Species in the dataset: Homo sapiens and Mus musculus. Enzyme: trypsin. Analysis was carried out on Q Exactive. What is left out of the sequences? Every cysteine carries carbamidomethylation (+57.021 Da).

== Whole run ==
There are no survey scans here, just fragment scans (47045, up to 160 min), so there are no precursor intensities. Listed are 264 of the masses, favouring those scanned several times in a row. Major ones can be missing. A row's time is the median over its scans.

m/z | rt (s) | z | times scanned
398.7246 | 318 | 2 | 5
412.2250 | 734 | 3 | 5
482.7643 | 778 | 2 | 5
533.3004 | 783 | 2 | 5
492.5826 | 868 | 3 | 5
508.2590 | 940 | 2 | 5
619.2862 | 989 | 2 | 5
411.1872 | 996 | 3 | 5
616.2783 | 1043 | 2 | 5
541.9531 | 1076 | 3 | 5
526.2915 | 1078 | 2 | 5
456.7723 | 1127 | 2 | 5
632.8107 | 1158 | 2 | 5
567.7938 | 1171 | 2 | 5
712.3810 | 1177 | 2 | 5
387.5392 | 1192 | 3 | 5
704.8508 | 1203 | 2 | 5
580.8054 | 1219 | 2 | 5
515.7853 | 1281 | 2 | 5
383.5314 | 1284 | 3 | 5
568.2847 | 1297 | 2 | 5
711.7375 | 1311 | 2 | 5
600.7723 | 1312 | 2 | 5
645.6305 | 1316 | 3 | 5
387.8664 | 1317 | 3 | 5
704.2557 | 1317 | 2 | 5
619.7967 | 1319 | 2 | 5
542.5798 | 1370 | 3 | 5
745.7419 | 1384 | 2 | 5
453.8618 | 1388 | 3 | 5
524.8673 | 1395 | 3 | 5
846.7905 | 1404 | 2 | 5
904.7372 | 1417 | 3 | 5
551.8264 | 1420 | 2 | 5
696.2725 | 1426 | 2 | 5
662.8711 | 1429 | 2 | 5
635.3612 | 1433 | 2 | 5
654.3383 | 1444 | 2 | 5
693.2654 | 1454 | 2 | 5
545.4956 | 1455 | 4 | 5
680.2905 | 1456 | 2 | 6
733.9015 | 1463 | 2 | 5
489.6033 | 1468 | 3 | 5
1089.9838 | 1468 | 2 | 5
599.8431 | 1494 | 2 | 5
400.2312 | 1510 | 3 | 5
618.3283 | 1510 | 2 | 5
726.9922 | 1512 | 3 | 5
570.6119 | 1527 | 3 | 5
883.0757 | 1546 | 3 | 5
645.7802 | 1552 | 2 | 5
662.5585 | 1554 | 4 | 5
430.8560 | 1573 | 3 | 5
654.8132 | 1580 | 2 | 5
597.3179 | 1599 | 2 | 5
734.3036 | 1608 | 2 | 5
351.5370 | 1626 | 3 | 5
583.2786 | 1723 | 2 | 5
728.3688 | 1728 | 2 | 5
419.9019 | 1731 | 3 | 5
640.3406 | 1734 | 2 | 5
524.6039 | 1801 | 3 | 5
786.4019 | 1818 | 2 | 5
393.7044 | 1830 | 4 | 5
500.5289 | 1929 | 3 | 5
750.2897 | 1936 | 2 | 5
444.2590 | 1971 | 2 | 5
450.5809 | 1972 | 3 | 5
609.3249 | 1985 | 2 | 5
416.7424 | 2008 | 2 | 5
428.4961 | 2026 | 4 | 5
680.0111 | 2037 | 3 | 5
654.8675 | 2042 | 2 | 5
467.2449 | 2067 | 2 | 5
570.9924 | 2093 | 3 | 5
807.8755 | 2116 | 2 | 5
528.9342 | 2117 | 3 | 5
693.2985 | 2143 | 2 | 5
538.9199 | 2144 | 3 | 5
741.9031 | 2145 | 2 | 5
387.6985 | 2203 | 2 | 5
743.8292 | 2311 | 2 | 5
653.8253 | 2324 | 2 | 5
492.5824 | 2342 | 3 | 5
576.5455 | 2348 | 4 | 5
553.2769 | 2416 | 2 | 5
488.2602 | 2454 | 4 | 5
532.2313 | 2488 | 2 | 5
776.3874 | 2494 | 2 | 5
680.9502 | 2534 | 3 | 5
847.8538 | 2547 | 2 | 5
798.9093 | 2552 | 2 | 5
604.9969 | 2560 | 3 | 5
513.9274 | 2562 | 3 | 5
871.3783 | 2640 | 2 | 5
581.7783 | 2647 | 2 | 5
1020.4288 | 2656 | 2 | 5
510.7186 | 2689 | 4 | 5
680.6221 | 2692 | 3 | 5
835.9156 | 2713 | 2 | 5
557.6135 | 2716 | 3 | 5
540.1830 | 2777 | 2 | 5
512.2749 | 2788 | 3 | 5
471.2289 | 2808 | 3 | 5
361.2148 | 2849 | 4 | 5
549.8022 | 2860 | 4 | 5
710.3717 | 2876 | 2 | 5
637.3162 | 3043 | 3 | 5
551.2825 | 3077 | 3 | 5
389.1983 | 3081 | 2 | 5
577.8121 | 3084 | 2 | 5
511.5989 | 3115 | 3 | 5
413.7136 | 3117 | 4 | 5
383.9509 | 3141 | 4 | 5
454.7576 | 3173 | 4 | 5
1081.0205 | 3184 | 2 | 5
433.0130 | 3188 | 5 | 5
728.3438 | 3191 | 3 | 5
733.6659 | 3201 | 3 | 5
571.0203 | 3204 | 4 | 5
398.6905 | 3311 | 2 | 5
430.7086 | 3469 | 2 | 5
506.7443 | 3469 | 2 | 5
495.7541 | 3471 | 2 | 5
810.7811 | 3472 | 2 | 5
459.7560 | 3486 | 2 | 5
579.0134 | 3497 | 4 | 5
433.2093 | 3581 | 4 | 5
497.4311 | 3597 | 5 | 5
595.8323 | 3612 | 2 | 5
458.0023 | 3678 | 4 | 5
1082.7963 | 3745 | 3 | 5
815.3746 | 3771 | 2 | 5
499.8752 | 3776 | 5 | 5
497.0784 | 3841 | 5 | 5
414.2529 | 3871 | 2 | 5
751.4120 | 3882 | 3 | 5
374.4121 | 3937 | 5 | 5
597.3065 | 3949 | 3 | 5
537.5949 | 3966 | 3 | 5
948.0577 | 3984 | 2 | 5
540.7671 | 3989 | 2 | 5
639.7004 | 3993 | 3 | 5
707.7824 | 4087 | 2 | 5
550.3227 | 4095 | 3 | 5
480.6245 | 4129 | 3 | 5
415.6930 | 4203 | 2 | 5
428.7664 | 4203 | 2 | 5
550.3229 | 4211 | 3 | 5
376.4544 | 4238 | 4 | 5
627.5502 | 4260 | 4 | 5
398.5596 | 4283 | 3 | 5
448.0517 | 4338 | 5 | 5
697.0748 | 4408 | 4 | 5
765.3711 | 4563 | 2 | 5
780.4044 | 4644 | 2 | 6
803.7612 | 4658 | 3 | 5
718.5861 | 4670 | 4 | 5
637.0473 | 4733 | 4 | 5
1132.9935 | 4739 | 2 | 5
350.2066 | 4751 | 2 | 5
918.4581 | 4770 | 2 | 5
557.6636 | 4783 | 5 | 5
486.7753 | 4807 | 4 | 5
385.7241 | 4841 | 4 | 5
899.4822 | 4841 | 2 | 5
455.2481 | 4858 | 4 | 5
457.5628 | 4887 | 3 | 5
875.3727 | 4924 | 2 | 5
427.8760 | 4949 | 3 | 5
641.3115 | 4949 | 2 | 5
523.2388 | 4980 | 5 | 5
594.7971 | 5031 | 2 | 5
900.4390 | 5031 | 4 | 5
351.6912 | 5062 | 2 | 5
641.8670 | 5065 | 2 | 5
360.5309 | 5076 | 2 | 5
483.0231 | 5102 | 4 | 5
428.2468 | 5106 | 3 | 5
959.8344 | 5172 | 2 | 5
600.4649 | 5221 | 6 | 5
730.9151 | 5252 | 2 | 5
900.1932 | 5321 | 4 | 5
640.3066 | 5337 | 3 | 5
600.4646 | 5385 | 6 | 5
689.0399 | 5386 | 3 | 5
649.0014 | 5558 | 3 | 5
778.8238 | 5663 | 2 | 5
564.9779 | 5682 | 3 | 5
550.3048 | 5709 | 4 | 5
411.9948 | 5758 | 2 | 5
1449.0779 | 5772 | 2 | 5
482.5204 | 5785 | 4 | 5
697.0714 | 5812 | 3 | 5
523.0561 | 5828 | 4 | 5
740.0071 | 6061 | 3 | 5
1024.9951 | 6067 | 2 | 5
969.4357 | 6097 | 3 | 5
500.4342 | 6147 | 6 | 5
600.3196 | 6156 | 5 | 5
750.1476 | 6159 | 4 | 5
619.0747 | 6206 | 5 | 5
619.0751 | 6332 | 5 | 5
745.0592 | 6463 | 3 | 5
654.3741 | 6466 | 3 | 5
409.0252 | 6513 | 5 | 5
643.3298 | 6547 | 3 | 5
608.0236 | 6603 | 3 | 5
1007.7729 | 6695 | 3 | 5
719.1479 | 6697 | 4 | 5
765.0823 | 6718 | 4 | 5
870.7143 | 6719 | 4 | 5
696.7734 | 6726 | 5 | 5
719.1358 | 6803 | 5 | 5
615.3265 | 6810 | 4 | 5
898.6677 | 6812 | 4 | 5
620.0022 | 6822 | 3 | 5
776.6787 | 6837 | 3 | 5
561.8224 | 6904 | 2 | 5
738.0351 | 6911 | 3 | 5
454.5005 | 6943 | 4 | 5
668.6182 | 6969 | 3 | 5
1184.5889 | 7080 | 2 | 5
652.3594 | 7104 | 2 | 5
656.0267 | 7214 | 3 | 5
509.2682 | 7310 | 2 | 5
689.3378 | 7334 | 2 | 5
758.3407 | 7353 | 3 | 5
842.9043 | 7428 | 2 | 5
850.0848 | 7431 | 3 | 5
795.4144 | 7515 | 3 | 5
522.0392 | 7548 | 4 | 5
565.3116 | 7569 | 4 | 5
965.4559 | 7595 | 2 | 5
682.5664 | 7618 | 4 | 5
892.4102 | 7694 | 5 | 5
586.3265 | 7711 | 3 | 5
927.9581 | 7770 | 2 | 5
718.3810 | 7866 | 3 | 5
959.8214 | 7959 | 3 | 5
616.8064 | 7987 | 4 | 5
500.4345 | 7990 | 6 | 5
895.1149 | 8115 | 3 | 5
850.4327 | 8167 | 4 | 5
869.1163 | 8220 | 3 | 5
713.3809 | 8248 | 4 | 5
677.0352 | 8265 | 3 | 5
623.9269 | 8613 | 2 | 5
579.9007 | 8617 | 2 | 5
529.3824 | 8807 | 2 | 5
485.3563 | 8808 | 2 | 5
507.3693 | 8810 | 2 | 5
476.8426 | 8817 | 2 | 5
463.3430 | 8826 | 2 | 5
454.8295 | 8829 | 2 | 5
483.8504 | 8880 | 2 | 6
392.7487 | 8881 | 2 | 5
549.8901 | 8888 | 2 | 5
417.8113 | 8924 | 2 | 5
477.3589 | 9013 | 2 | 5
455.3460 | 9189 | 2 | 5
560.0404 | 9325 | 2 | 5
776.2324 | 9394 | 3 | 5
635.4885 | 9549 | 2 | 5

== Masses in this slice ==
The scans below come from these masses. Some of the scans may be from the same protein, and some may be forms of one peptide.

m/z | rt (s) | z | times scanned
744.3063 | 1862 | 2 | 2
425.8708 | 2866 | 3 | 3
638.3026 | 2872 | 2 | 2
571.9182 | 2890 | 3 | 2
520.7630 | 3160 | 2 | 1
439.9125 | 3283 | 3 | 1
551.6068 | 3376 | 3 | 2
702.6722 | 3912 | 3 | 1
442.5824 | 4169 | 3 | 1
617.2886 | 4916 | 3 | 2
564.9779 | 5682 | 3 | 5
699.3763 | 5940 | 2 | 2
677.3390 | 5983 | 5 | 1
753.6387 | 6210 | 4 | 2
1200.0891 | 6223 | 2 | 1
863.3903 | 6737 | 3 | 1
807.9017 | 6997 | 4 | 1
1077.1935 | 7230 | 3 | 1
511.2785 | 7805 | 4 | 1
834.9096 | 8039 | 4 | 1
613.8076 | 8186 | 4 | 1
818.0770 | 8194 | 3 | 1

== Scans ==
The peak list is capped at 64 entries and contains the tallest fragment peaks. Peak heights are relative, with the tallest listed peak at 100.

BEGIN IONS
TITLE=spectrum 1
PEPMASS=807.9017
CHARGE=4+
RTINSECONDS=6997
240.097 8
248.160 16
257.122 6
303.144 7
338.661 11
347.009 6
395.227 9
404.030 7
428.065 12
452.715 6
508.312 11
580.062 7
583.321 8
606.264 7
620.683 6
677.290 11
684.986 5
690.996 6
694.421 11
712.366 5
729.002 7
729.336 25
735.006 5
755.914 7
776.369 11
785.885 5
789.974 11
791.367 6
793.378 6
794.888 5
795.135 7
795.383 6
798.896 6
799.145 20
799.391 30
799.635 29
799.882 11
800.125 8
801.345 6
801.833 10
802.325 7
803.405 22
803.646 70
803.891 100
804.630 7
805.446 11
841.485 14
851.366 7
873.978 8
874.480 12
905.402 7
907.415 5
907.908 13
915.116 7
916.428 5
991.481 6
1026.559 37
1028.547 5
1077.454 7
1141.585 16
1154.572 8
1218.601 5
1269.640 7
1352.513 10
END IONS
Best candidate: QQTQHAVEGDCDIHVLKQDGQFSVLFTK
Est. probability: 99%
Source protein: Alpha-2-HS-glycoprotein (AHSG, P12763, Bos taurus), a common contaminant
Marked peaks:
b2-NH3	240.097
y2	248.160
b2	257.122
b5-H2O^2+	303.144
b6-H2O^2+	338.661
y3	395.227
b8-H2O^2+	452.715
y4	508.312
b5-NH3	606.264
y16^3+	620.683
b6-NH3	677.290
y6	694.421
y18^3+	712.366
b19^3+	735.006
y13^2+	755.914
b7-NH3	776.369
b14-H2O^2+	801.345
b14-NH3^2+	801.833
precursor-H2O^4+	803.405
precursor-NH3^4+	803.646
precursor-NH3^4+ 13C	803.891
y14^2+	805.446
y7	841.485
b15-NH3^2+	851.366
y15^2+	873.978
y15^2+ 13C	874.480
b8-NH3	905.402
b16-H2O^2+	907.415
b16-NH3^2+	907.908
y24^3+	915.116
b16^2+	916.428
y26^3+	991.481
y9	1026.559
b10-NH3	1077.454
y10	1141.585
y21^2+	1218.601
y11	1269.640
b12-NH3	1352.513

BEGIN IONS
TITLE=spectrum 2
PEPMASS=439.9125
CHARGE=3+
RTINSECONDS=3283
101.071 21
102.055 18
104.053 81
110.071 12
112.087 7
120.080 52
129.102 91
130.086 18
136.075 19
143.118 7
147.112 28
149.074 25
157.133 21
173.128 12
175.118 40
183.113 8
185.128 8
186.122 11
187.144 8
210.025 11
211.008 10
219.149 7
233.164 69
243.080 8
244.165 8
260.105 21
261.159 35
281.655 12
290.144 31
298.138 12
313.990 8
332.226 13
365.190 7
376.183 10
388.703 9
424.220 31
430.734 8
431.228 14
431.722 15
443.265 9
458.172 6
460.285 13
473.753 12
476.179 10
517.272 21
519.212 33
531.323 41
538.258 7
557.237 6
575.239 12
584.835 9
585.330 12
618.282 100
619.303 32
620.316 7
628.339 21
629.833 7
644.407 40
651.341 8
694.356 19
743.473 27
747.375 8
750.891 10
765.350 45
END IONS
Best candidate: MQDTVVLAQGKK
Est. probability: 99%
Source protein: a variant or close relative of Liprin-beta-1 (PPFIBP1, Q86W92)
Marked peaks:
immonium Q	101.071
immonium M	104.053
y1-H2O	129.102
y1-NH3	130.086
y1	147.112
b2-NH3	243.080
b2	260.105
y3	332.226
y4-NH3	443.265
b4-H2O	458.172
y4	460.285
b4	476.179
y5	531.323
b5-H2O	557.237
y11-H2O^2+	584.835
y11-NH3^2+	585.330
y6	644.407
y7	743.473

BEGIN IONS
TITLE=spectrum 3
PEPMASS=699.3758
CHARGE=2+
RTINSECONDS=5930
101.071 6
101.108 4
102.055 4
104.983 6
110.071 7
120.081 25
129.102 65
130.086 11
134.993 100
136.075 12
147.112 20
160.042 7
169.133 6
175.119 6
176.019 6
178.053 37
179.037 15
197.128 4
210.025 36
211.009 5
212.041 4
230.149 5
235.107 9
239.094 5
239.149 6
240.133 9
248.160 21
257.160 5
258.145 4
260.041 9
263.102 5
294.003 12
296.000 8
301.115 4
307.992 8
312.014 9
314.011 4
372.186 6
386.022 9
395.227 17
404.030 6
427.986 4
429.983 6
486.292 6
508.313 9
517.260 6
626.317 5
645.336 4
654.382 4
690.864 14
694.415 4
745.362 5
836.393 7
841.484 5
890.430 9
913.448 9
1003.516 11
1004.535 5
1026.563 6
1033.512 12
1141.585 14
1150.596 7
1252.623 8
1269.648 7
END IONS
Compared with scan 1, the neutral mass is about 1830.84 Da lighter. Shared peaks include scan 1's y2, y3, y4, y6, y7, y9, y10 and y11.
Best candidate: KQDGQFSVLFTK
Est. probability: 99%
Source protein: Alpha-2-HS-glycoprotein (AHSG, P12763, Bos taurus), a common contaminant
Marked peaks:
immonium Q	101.071
a1	101.108
immonium F	120.081
y1-H2O	129.102
y1-NH3	130.086
y1	147.112
y2-H2O	230.149
b2-H2O	239.149
b2-NH3	240.133
y2	248.160
b2	257.160
int QDG	301.115
b3	372.186
y3	395.227
y4	508.313
b11^2+	626.317
precursor-NH3^2+	690.864
y6	694.415
y7	841.484
b8	890.430
b9	1003.516
y9	1026.563
y10	1141.585
b10	1150.596
y11-NH3	1252.623
y11	1269.648

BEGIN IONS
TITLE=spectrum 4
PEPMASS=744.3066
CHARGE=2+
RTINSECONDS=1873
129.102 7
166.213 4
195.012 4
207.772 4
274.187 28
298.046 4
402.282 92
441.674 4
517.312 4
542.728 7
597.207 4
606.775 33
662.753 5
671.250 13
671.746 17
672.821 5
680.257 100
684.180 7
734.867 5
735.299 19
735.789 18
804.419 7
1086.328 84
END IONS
Best candidate: CDSSPDSAEDVRK with a sodium ion in place of a proton (+21.982 Da); the site is not settled
Est. probability: 40%
Source protein: Alpha-2-HS-glycoprotein (AHSG, P12763, Bos taurus), a common contaminant, if the peptide is right
Marked peaks:
y1-H2O	129.102
b2	298.046
y3	402.282
y4	517.312
b12^2+	671.250
b12^2+ 13C	671.746
precursor-H2O^2+	735.299
precursor-NH3^2+	735.789
y7	804.419
b10	1086.328

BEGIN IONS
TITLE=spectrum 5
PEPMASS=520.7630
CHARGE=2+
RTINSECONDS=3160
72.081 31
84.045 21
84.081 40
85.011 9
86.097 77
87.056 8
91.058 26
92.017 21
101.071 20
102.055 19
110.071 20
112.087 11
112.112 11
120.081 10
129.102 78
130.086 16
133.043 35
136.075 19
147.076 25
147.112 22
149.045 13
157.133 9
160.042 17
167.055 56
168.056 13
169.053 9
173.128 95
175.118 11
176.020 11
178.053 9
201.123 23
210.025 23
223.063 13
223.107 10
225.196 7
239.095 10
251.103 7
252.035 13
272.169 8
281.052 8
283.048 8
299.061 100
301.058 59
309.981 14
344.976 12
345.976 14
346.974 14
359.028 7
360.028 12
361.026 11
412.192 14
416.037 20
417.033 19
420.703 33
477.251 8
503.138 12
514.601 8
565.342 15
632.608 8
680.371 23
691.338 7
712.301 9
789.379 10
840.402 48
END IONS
Best candidate: SLCDVYRK
Est. probability: 99%
Source protein: Dimethyladenosine transferase 1, mitochondrial (TFB1M, Q8WVM0)
Marked peaks:
immonium V	72.081
immonium K-NH3	84.081
immonium L/I	86.097
immonium R-NH3	112.087
y1-H2O	129.102
y1-NH3	130.086
immonium C(cam)	133.043
immonium Y	136.075
y1	147.112
a2	173.128
b2	201.123
y6-NH3^2+	412.192
y6^2+	420.703
y7^2+	477.251
y4	565.342
y5	680.371
y6	840.402

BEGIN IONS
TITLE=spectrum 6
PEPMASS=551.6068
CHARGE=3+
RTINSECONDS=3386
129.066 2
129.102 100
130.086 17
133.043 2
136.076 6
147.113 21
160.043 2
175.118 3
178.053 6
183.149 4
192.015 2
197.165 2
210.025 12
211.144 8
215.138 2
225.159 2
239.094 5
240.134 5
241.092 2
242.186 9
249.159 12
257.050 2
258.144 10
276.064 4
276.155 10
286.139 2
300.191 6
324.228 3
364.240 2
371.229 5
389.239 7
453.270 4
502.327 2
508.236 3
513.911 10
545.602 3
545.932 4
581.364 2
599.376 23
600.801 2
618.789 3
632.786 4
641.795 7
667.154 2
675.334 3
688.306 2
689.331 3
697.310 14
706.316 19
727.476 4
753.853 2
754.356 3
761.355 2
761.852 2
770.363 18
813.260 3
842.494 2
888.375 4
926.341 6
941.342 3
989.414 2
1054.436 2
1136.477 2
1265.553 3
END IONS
Best candidate: QVDIM(ox)QM(ox)CIIELK
Est. probability: 80%
Source protein: Eukaryotic elongation factor 2 kinase (Eef2k, O08796, Mus musculus), if the peptide is right
Marked peaks:
y1-H2O	129.102
y1-NH3	130.086
immonium C(cam)	133.043
y1	147.113
y2-H2O	242.186
y3-H2O	371.229
y3	389.239
y4	502.327
precursor-H2O^3+	545.602
precursor-NH3^3+	545.932
y12-NH3^2+	754.356

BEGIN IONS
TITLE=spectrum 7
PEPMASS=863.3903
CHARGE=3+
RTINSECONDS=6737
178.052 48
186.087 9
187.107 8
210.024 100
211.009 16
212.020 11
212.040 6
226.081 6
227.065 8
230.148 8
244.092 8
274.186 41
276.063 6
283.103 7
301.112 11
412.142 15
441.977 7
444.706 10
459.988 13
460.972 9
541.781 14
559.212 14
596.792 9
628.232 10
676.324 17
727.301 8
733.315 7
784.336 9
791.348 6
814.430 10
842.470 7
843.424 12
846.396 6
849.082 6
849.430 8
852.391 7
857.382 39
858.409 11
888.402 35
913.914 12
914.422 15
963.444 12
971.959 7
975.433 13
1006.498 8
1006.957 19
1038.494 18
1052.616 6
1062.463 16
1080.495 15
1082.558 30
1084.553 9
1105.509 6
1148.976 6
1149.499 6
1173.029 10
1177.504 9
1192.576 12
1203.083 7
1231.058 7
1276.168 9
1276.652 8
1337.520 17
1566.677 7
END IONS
Best candidate: QDGQFSVLFTKCDSSPDSAEDVR
Est. probability: 99%
Source protein: Alpha-2-HS-glycoprotein (AHSG, P12763, Bos taurus), a common contaminant
Marked peaks:
int GQ	186.087
int SV	187.107
b2-H2O	226.081
b2-NH3	227.065
int TK	230.148
b2	244.092
y2	274.186
int CD	276.063
b3-H2O	283.103
b3	301.112
b4-NH3	412.142
y8^2+	444.706
b5-NH3	559.212
y6	676.324
y13^2+	733.315
y7	791.348
y15^2+	857.382
y8	888.402
y16^2+	913.914
y16^2+ 13C	914.422
y17^2+	963.444
y9	975.433
y18^2+	1006.957
y10	1062.463
y19^2+	1080.495
b21-H2O^2+	1148.976
y21^2+	1173.029
y11	1177.504
y12	1337.520
y14	1566.677

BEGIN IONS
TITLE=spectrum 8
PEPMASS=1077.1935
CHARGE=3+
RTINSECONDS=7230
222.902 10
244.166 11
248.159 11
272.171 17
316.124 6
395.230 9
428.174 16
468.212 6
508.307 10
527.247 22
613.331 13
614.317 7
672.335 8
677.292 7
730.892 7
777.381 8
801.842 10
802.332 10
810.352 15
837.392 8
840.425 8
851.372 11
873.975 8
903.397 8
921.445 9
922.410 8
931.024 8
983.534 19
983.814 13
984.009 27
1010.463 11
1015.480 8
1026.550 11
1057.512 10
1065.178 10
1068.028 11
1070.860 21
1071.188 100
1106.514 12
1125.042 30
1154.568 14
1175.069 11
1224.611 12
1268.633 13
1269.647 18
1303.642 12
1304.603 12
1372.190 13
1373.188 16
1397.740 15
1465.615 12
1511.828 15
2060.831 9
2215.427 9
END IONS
Best candidate: QQTQHAVEGDCDIHVLKQDGQFSVLFTK isolated at M+1
Est. probability: 75%
Source protein: Alpha-2-HS-glycoprotein (AHSG, P12763, Bos taurus), a common contaminant, if the peptide is right
Marked peaks:
y2	248.159
y3	395.230
b4-H2O	468.212
y4	508.307
b6-NH3	677.292
b14-NH3^2+	801.842
b14^2+	810.352
b15-NH3^2+	851.372
y15^2+	873.975
y9	1026.550
precursor-H2O^3+	1070.860
precursor-NH3^3+	1071.188
y11	1269.647
y23^2+	1303.642
y24^2+	1372.190
y12	1397.740
b13-NH3	1465.615

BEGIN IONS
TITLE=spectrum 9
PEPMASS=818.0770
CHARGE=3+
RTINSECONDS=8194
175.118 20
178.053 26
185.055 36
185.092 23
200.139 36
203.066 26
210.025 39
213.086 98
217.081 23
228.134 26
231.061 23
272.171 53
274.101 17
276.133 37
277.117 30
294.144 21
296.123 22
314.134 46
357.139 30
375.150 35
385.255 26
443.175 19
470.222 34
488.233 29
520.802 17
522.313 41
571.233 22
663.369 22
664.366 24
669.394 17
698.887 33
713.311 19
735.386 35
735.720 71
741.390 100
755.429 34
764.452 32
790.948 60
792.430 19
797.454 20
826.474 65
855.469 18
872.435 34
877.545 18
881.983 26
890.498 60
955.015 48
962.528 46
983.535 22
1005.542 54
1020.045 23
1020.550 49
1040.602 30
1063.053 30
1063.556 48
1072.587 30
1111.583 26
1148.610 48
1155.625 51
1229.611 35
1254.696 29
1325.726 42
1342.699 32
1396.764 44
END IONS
Best candidate: DDPDTEQAALAAVDYINKHLPR
Est. probability: 99%
Source protein: Alpha-2-HS-glycoprotein (AHSG, P12763, Bos taurus), a common contaminant
Marked peaks:
y1	175.118
int DP-CO	185.092
int IN-CO	200.139
a2	203.066
int DP	213.086
int DT	217.081
int IN	228.134
b2	231.061
y2	272.171
int PDT-H2O	296.123
int PDT	314.134
y3	385.255
int PDTE	443.175
y8^2+	520.802
y4	522.313
int PDTEQ	571.233
y11^2+	663.369
y12^2+	698.887
y20^3+	741.390
y13^2+	755.429
y6	764.452
y14^2+	790.948
y15^2+	826.474
y16-NH3^2+	881.983
y16^2+	890.498
y17^2+	955.015
y18^2+	1005.542
y8	1040.602
y19^2+	1063.053
y19^2+ 13C	1063.556
y20^2+	1111.583
y9	1155.625
y10	1254.696
y11	1325.726
y12	1396.764

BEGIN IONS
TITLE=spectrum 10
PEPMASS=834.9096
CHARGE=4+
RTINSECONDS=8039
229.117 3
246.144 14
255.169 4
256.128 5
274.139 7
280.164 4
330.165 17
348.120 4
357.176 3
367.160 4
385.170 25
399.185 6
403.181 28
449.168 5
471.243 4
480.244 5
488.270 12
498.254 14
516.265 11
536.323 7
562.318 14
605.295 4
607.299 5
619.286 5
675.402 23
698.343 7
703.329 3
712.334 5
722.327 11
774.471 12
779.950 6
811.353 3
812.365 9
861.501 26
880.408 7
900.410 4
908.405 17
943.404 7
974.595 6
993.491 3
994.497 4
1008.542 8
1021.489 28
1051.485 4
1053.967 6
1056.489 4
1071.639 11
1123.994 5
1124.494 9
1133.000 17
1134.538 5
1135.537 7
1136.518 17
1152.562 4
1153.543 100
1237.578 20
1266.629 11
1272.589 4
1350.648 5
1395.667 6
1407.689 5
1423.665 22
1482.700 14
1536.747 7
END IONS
Best candidate: SEMTPEELQKREEEEFNTGPLSVLTQSVK isolated at M+1
Est. probability: 80%
Lower-ranked matches: SEMTPEELQKREEEEFN(deam)TGPLSVLTQSVK, 5%
Either deamidation, or the instrument picked a heavier isotope.
Source protein: Small nuclear ribonucleoprotein Sm D2 (SNRPD2, P62316)
Marked peaks, assuming the first:
int TGP	256.128
b3	348.120
b4	449.168
y10^2+	536.323
y5	562.318
y6	675.402
y7	774.471
y8	861.501
y9	974.595
b17^2+	1053.967
y10	1071.639
b19-H2O^2+	1123.994
b19-NH3^2+	1124.494
b19^2+	1133.000
b22-H2O^2+	1272.589

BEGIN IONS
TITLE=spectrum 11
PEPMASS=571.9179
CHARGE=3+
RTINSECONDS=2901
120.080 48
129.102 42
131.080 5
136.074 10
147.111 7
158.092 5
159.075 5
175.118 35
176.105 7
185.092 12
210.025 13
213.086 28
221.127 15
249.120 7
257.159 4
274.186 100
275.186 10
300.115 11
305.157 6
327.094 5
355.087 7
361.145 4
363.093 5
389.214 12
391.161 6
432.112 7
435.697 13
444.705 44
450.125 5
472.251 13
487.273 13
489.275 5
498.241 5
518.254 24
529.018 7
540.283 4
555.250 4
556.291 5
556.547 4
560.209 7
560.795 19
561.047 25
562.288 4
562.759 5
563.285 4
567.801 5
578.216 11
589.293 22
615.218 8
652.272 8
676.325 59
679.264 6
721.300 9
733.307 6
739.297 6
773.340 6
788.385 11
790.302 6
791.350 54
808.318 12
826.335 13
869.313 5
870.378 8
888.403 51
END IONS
Against scan 7, this peptide measures about 874.42 Da lighter. Shared peaks include that scan's y2, y6, y7, y8, y8^2+ and y13^2+.
Best candidate: FTKCDSSPDSAEDVR
Est. probability: 99%
Source protein: Alpha-2-HS-glycoprotein (AHSG, P12763, Bos taurus), a common contaminant
Marked peaks:
immonium F	120.080
int SA-CO	131.080
y1-NH3	158.092
int SA	159.075
y1	175.118
int SP	185.092
int PD	213.086
a2	221.127
b2	249.120
y2-NH3	257.159
y2	274.186
int SPD	300.115
int CDS	363.093
y3	389.214
y8-H2O^2+	435.697
y8^2+	444.705
int CDSS	450.125
y4	518.254
y5	589.293
int PDSAED	615.218
b5	652.272
y6	676.325
b6-H2O	721.300
y13^2+	733.307
b6	739.297
y7-H2O	773.340
y7	791.350
b7-H2O	808.318
b7	826.335
y8	888.403

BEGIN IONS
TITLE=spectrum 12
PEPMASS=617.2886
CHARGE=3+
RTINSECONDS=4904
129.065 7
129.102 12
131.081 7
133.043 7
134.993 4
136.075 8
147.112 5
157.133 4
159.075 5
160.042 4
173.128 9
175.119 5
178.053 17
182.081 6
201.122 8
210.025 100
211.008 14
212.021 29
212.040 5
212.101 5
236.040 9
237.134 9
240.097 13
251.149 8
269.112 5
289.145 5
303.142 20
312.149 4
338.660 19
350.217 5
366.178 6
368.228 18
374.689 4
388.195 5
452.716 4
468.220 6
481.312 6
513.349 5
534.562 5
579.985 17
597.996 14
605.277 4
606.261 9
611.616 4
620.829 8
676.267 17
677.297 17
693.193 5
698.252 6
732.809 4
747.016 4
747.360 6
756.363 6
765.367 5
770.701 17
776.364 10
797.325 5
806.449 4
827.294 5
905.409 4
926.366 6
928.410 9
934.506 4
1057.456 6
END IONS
Best candidate: QQTQHAVEGDCDIHVL
Est. probability: 90%
Source protein: Alpha-2-HS-glycoprotein (AHSG, P12763, Bos taurus), a common contaminant
Marked peaks:
immonium C(cam)	133.043
b2-NH3	240.097
b5-H2O^2+	303.142
b5^2+	312.149
b6-H2O^2+	338.660
y3-H2O	350.217
int DIH	366.178
y3	368.228
b7-H2O^2+	388.195
b8-H2O^2+	452.716
b4-H2O	468.220
y4	481.312
b5-H2O	605.277
b5-NH3	606.261
precursor-NH3^3+	611.616
b12-H2O^2+	676.267
b6-NH3	677.297
b13-H2O^2+	732.809
y6	756.363
b7-NH3	776.364
b8-NH3	905.409
y8	928.410
y9	1057.456

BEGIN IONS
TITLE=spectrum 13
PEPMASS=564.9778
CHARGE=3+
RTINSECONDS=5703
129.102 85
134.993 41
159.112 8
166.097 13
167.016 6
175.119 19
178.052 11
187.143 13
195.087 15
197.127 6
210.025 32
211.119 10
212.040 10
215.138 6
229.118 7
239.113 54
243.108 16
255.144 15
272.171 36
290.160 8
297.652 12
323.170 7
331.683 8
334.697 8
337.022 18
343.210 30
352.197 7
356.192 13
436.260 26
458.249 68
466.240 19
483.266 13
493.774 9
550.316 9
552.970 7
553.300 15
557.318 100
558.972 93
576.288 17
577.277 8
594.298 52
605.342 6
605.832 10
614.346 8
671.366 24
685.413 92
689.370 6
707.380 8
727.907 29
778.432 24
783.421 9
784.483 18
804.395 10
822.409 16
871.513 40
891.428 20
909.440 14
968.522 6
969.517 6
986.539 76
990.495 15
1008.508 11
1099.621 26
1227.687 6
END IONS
Best candidate: HTLNQIDSVKVWPR
Est. probability: 99%
Source protein: Alpha-2-HS-glycoprotein (AHSG, P12763, Bos taurus), a common contaminant
Marked peaks:
y1	175.119
int TL-CO	187.143
int TL-H2O	197.127
a2	211.119
int TL	215.138
int ID	229.118
b2	239.113
int NQ	243.108
y2-NH3	255.144
y2	272.171
b5^2+	297.652
y5-NH3^2+	334.697
y5^2+	343.210
b3	352.197
int LNQ	356.192
y7^2+	436.260
y3	458.249
b4	466.240
y8^2+	493.774
y9^2+	550.316
y4	557.318
precursor-H2O^3+	558.972
b5-H2O	576.288
b5-NH3	577.277
b5	594.298
y10-H2O^2+	605.342
y10-NH3^2+	605.832
y10^2+	614.346
y11^2+	671.366
y5	685.413
b6-H2O	689.370
b6	707.380
y12^2+	727.907
y13^2+	778.432
y6	784.483
b7-H2O	804.395
b7	822.409
y7	871.513
b8-H2O	891.428
b8	909.440
y8-H2O	968.522
y8-NH3	969.517
y8	986.539
b9-H2O	990.495
b9	1008.508
y9	1099.621
y10	1227.687

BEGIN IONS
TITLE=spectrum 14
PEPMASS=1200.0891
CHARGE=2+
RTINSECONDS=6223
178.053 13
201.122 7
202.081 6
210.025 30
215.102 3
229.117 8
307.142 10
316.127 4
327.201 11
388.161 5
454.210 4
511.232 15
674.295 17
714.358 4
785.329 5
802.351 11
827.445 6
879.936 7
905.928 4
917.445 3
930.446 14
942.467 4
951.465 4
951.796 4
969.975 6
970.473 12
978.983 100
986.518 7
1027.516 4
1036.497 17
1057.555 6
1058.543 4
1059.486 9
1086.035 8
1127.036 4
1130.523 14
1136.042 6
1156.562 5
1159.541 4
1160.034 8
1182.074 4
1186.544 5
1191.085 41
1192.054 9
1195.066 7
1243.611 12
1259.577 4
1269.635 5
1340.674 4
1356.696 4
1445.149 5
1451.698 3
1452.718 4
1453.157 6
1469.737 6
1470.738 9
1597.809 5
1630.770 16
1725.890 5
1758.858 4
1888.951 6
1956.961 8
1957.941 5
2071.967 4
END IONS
Best candidate: EVVDPTKCNLLAEKQYGFCK
Est. probability: 99%
Source protein: Alpha-2-HS-glycoprotein (AHSG, P12763, Bos taurus), a common contaminant
Marked peaks:
a2	201.122
int VD	215.102
b2	229.117
y2	307.142
int PTK	327.201
int CNL	388.161
y3	454.210
y4	511.232
y5	674.295
int PTKCNL	714.358
y6-NH3	785.329
y6	802.351
y14^2+	879.936
y7	930.446
y16-H2O^2+	969.975
y16-NH3^2+	970.473
y16^2+	978.983
y17^2+	1036.497
y8	1059.486
y18^2+	1086.035
b19^2+	1127.036
y9	1130.523
b10	1156.562
precursor-H2O^2+	1191.085
y10	1243.611
b11	1269.635
b12	1340.674
y11	1356.696
b13	1469.737
y12	1470.738
b14	1597.809
y13	1630.770
b15	1725.890
y14	1758.858
b16	1888.951
y16	1956.961
y17	2071.967

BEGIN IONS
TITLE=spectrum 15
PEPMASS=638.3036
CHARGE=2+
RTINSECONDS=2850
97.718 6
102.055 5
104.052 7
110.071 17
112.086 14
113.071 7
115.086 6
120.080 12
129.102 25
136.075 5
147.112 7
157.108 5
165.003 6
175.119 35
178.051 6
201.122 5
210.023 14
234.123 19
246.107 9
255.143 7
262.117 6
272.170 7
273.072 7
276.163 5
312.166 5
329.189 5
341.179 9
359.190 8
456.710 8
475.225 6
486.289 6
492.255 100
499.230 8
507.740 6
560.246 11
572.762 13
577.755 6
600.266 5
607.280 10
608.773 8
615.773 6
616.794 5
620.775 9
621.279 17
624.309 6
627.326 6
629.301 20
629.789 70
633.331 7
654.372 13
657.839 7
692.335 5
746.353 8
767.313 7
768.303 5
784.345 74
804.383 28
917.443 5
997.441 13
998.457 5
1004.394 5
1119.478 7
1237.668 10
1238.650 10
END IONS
Best candidate: NFGGHRDYGPR
Est. probability: 99%
Source protein: TATA-binding protein-associated factor 2N (TAF15, Q92804)
Marked peaks:
immonium H	110.071
immonium R-NH3	112.086
immonium F	120.080
immonium Y	136.075
y1-H2O	157.108
y1	175.119
a2	234.123
y2-NH3	255.143
b2	262.117
y2	272.170
y3-NH3	312.166
y3	329.189
y4-NH3	475.225
y4	492.255
y9-NH3^2+	499.230
y9^2+	507.740
y10-NH3^2+	572.762
y5	607.280
precursor-H2O^2+	629.301
precursor-NH3^2+	629.789
y6-NH3	746.353
b7-NH3	767.313
b7	784.345

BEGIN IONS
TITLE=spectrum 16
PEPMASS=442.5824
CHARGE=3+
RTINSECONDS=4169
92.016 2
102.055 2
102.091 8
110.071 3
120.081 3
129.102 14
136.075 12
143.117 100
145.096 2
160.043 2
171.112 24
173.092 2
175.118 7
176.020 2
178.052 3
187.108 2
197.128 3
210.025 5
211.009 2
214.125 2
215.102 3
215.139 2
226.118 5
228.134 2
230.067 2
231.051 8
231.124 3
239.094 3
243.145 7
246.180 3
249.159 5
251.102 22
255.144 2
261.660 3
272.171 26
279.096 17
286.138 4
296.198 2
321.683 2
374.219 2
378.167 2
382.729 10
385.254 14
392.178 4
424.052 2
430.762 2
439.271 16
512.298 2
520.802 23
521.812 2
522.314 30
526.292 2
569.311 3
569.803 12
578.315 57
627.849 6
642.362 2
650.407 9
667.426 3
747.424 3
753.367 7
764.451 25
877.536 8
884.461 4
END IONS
Relative to scan 9, the neutral mass is about 1126.48 Da lighter. Shared peaks include scan 9's y1, y2, y3, y4, y6 and y8^2+.
Best candidate: AVDYINKHLPR
Est. probability: 99%
Source protein: Alpha-2-HS-glycoprotein (AHSG, P12763, Bos taurus), a common contaminant
Marked peaks:
immonium H	110.071
immonium Y	136.075
a2	143.117
b2	171.112
y1	175.118
int VD-CO	187.108
int VD	215.102
int IN	228.134
int NK	243.145
int DY-CO	251.102
y2-NH3	255.144
y4^2+	261.660
y2	272.171
int DY	279.096
b3	286.138
y6-NH3^2+	374.219
int VDY	378.167
y6^2+	382.729
y3	385.254
int DYI	392.178
y7^2+	439.271
y8^2+	520.802
y4	522.314
y9-H2O^2+	569.311
y9-NH3^2+	569.803
y9^2+	578.315
y10^2+	627.849
y5	650.407
y6-NH3	747.424
y6	764.451
y7	877.536

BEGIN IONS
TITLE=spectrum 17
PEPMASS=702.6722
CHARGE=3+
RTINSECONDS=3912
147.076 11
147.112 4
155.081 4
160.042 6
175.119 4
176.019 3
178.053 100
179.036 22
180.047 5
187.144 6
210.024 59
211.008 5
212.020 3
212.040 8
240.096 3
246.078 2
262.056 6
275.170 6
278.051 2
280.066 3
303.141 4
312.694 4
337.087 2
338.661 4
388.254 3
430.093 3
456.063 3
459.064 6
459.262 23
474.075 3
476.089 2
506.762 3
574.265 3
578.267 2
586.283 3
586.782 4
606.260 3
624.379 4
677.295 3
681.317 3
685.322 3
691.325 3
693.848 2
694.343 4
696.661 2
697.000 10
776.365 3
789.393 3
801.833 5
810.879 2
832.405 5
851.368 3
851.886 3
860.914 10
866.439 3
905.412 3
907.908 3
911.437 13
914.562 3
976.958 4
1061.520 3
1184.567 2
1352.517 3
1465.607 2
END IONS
Best candidate: QQTQHAVEGDCDIHVLKQ
Est. probability: 90%
Source protein: Alpha-2-HS-glycoprotein (AHSG, P12763, Bos taurus), a common contaminant
Marked peaks:
y1	147.076
b2-NH3	240.096
y2	275.170
b5-H2O^2+	303.141
y5^2+	312.694
b6-H2O^2+	338.661
y3	388.254
y8^2+	506.762
b5-NH3	606.260
y5	624.379
b6-NH3	677.295
precursor-H2O^3+	696.661
precursor-NH3^3+	697.000
b7-NH3	776.365
b14-NH3^2+	801.833
b15-NH3^2+	851.368
b8-NH3	905.412
b16-NH3^2+	907.908
y10	1184.567
b12-NH3	1352.517

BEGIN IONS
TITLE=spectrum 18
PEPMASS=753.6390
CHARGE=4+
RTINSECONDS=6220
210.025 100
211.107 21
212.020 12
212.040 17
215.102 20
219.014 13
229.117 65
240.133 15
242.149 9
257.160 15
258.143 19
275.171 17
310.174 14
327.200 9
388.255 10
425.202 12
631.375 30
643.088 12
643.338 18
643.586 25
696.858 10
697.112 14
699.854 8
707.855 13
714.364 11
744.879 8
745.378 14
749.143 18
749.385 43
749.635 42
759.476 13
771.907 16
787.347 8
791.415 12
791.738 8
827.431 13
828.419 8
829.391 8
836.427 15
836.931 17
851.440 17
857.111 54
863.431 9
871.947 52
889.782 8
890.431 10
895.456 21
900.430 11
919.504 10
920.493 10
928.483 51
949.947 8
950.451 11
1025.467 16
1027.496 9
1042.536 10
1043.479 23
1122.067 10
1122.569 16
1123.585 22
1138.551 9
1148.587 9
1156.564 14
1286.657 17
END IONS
Against scan 14, this peptide measures about 612.36 Da heavier. Recurring here: that scan's b2 and b10. Shifted by that mass: scan 14's y2 to 919.504 (y8 here), y4 to 1123.585 (y10 here), y5 to 1286.657 (y11 here).
Best candidate: EVVDPTKCNLLAEKQYGFCKGSVIQK
Est. probability: 99%
Source protein: Alpha-2-HS-glycoprotein (AHSG, P12763, Bos taurus), a common contaminant
Marked peaks:
b2-H2O	211.107
int VD	215.102
b2	229.117
int IQ	242.149
y2-H2O	257.160
y2-NH3	258.143
y2	275.171
b3-H2O	310.174
int PTK	327.200
y3	388.255
b4-H2O	425.202
y6	631.375
y12^2+	707.855
precursor-NH3^4+	749.385
precursor-NH3^4+ 13C	749.635
y7	759.476
y13^2+	771.907
y14^2+	836.427
y14^2+ 13C	836.931
y22^3+	857.111
y15^2+	871.947
y23^3+	895.456
y8	919.504
y16^2+	928.483
b9-H2O	1025.467
b9	1043.479
y19^2+	1122.067
y19^2+ 13C	1122.569
y10	1123.585
b10-H2O	1138.551
b10	1156.564
y11	1286.657

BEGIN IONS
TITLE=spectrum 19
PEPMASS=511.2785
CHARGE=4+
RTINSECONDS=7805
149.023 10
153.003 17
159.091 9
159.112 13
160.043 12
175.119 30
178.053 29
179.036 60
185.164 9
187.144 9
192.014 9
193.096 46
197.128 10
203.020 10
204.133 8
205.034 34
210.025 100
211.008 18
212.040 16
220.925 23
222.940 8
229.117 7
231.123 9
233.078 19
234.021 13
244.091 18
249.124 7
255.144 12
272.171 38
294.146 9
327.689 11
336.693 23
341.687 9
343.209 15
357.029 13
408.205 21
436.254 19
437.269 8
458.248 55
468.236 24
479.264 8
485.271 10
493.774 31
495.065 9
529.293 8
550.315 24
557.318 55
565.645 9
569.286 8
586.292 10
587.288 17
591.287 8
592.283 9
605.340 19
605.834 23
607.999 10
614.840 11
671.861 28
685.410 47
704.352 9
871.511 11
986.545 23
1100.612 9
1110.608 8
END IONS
Relative to scan 13, the neutral mass is about 349.17 Da heavier. Recurring here: that scan's y4, y5, y5^2+, y7, y7^2+, y8, y8^2+ and y9^2+.
Best candidate: GYKHTLN(deam)QIDSVKVWPR
Est. probability: 90%
Lower-ranked matches: GYKHTLNQ(deam)IDSVKVWPR, 10%
Same sequence; the site is what is uncertain.
Source protein: Alpha-2-HS-glycoprotein (AHSG, P12763, Bos taurus), a common contaminant
Marked peaks, assuming the first:
immonium W	159.091
y1	175.119
a2	193.096
int LN(deam)	229.117
int N(deam)Q	244.091
y2-NH3	255.144
y2	272.171
b5^2+	294.146
b6-H2O^2+	341.687
y5^2+	343.209
b7^2+	408.205
y7^2+	436.254
y3	458.248
b4-H2O	468.236
y8-NH3^2+	485.271
y8^2+	493.774
y9^2+	550.315
y4	557.318
b5-H2O	569.286
b10^2+	586.292
b5	587.288
y10-H2O^2+	605.340
y10-NH3^2+	605.834
y15^3+	607.999
y11^2+	671.861
y5	685.410
y7	871.511
y8	986.545

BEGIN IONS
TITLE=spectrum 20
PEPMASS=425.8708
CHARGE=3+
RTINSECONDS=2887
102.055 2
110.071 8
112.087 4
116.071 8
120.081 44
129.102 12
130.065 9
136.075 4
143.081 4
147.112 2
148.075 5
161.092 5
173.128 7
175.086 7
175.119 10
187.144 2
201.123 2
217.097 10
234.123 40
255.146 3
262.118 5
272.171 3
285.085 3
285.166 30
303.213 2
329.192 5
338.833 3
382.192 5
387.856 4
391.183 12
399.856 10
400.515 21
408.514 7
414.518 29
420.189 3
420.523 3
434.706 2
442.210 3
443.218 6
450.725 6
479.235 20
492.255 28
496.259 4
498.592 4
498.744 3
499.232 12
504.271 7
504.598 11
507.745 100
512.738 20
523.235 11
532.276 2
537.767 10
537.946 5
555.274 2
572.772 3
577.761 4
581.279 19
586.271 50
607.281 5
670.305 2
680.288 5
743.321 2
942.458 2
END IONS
Same neutral mass as scan 15, at another charge. Recurring here: that scan's b2, y1, y2, y3, y4, y5 and y9^2+.
Best candidate: NFGGHRDYGPR
Est. probability: 99%
Source protein: TATA-binding protein-associated factor 2N (TAF15, Q92804)
Marked peaks:
immonium H	110.071
immonium R-NH3	112.087
immonium F	120.081
immonium Y	136.075
y1	175.119
a2	234.123
y2-NH3	255.146
b2	262.118
y2	272.171
y3	329.192
y9^3+	338.833
y6^2+	382.192
y10^3+	387.856
precursor-NH3^3+	420.189
precursor-NH3^3+ 13C	420.523
y7-NH3^2+	442.210
y7^2+	450.725
y8^2+	479.235
y4	492.255
y9-H2O^2+	498.744
y9-NH3^2+	499.232
y9^2+	507.745
y10^2+	581.279
y5	607.281

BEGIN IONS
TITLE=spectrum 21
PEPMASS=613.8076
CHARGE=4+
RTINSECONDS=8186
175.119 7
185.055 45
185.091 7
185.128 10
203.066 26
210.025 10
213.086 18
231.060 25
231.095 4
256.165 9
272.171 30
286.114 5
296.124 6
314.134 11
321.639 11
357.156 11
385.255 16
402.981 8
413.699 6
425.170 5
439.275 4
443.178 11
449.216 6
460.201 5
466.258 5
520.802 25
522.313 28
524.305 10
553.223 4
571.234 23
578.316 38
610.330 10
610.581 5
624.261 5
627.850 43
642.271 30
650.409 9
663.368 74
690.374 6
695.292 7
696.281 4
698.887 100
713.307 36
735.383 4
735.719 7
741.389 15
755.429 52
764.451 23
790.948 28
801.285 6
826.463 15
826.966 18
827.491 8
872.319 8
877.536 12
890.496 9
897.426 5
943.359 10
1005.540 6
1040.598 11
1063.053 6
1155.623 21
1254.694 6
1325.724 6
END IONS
The same neutral mass as scan 9, at another charge and at about the same time. Recurring here: scan 9's y12^2+, y13^2+, y14^2+, y15^2+, y16^2+, y18^2+, y19^2+ and y20^3+.
Best candidate: DDPDTEQAALAAVDYINKHLPR
Est. probability: 99%
Source protein: Alpha-2-HS-glycoprotein (AHSG, P12763, Bos taurus), a common contaminant
Marked peaks:
y1	175.119
int DP-CO	185.091
int AL	185.128
a2	203.066
int DP	213.086
b2	231.060
int TE	231.095
int AAL	256.165
y2	272.171
int PDT-H2O	296.124
int PDT	314.134
y3	385.255
y7^2+	439.275
int PDTE	443.178
y12^3+	466.258
y8^2+	520.802
y4	522.313
int PDTEQ	571.234
y9^2+	578.316
y10^2+	627.850
int PDTEQA	642.271
y5	650.409
y11^2+	663.368
y12-NH3^2+	690.374
y12^2+	698.887
y20^3+	741.389
y13^2+	755.429
y6	764.451
y14^2+	790.948
b7	801.285
y15^2+	826.463
y15^2+ 13C	826.966
b8	872.319
y7	877.536
y16^2+	890.496
b9	943.359
y18^2+	1005.540
y8	1040.598
y19^2+	1063.053
y9	1155.623
y10	1254.694
y11	1325.724

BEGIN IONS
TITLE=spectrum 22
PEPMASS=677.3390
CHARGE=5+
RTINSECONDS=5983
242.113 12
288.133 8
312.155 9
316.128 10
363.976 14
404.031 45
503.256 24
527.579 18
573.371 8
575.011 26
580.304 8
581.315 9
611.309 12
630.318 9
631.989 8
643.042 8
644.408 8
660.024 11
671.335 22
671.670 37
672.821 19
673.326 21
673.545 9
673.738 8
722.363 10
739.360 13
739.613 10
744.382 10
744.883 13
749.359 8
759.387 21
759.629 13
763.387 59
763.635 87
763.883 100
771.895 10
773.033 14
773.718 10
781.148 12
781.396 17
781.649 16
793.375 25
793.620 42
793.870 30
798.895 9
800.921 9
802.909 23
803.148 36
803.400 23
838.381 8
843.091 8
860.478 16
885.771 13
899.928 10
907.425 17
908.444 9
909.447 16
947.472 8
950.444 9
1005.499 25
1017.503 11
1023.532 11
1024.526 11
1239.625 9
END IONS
Best candidate: TASAPNLAETEKETAEHLDLAGASSRPKDSQR isolated at M+2
Est. probability: 45%
Lower-ranked matches: TASAPN(deam)LAETEKETAEHLDLAGASSRPKDSQR isolated at M+1, 15%
Either deamidation, or the instrument picked a heavier isotope.
Source protein: Liprin-beta-1 (PPFIBP1, Q86W92), if the peptide is right
Marked peaks, assuming the first:
b3-H2O	242.113
y12^2+	630.318
b18^3+	631.989
precursor-H2O^5+	673.326
precursor-NH3^5+	673.545
b14^2+	722.363
y14^2+	744.382
y14^2+ 13C	744.883
b15-NH3^2+	749.359
y15^2+	800.921
b24^3+	803.400
b9-NH3	838.381
y24^3+	885.771
y25^3+	909.447
b18^2+	947.472
y28^3+	1017.503

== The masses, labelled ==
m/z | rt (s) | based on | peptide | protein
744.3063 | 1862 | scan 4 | CDSSPDSAEDVRK with a sodium ion in place of a proton (+21.982 Da); the site is not settled (only a guess) | AHSG of Bos taurus, a contaminant, if the peptide is right
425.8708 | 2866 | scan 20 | NFGGHRDYGPR | TAF15
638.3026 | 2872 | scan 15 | NFGGHRDYGPR | TAF15
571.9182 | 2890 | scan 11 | FTKCDSSPDSAEDVR | AHSG of Bos taurus, a contaminant
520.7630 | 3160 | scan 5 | SLCDVYRK | TFB1M
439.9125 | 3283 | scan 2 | MQDTVVLAQGKK | a variant or close relative of PPFIBP1
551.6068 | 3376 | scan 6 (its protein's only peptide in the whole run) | QVDIM(ox)QM(ox)CIIELK (uncertain) | Eef2k, if the peptide is right (rests on one peptide)
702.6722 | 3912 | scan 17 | QQTQHAVEGDCDIHVLKQ | AHSG of Bos taurus, a contaminant
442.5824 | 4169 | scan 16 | AVDYINKHLPR | AHSG of Bos taurus, a contaminant
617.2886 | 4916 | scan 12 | QQTQHAVEGDCDIHVL | AHSG of Bos taurus, a contaminant
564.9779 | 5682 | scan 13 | HTLNQIDSVKVWPR | AHSG of Bos taurus, a contaminant
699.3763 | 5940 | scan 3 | KQDGQFSVLFTK | AHSG of Bos taurus, a contaminant
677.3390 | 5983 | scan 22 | TASAPNLAETEKETAEHLDLAGASSRPKDSQR isolated at M+2 (only a guess) | PPFIBP1, if the peptide is right
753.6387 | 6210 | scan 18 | EVVDPTKCNLLAEKQYGFCKGSVIQK | AHSG of Bos taurus, a contaminant
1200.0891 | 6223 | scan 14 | EVVDPTKCNLLAEKQYGFCK | AHSG of Bos taurus, a contaminant
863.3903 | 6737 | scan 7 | QDGQFSVLFTKCDSSPDSAEDVR | AHSG of Bos taurus, a contaminant
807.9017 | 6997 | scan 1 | QQTQHAVEGDCDIHVLKQDGQFSVLFTK | AHSG of Bos taurus, a contaminant
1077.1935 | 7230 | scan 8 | QQTQHAVEGDCDIHVLKQDGQFSVLFTK isolated at M+1 (uncertain) | AHSG of Bos taurus, a contaminant, if the peptide is right
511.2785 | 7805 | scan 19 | GYKHTLN(deam)QIDSVKVWPR (site uncertain) | AHSG of Bos taurus, a contaminant
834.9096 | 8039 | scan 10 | SEMTPEELQKREEEEFNTGPLSVLTQSVK isolated at M+1 (uncertain) | SNRPD2
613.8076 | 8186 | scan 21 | DDPDTEQAALAAVDYINKHLPR | AHSG of Bos taurus, a contaminant
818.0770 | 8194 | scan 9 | DDPDTEQAALAAVDYINKHLPR | AHSG of Bos taurus, a contaminant

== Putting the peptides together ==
- Scans 1, 3, 7, 9, 11, 12, 13, 14, 16, 17, 18, 19 and 21: 12 peptides of Alpha-2-HS-glycoprotein (AHSG, P12763, Bos taurus), a common contaminant. These scans cover residues 33-71, 104-143 and 212-237 of its 359 residues. Scans 4 and 8 may belong here too.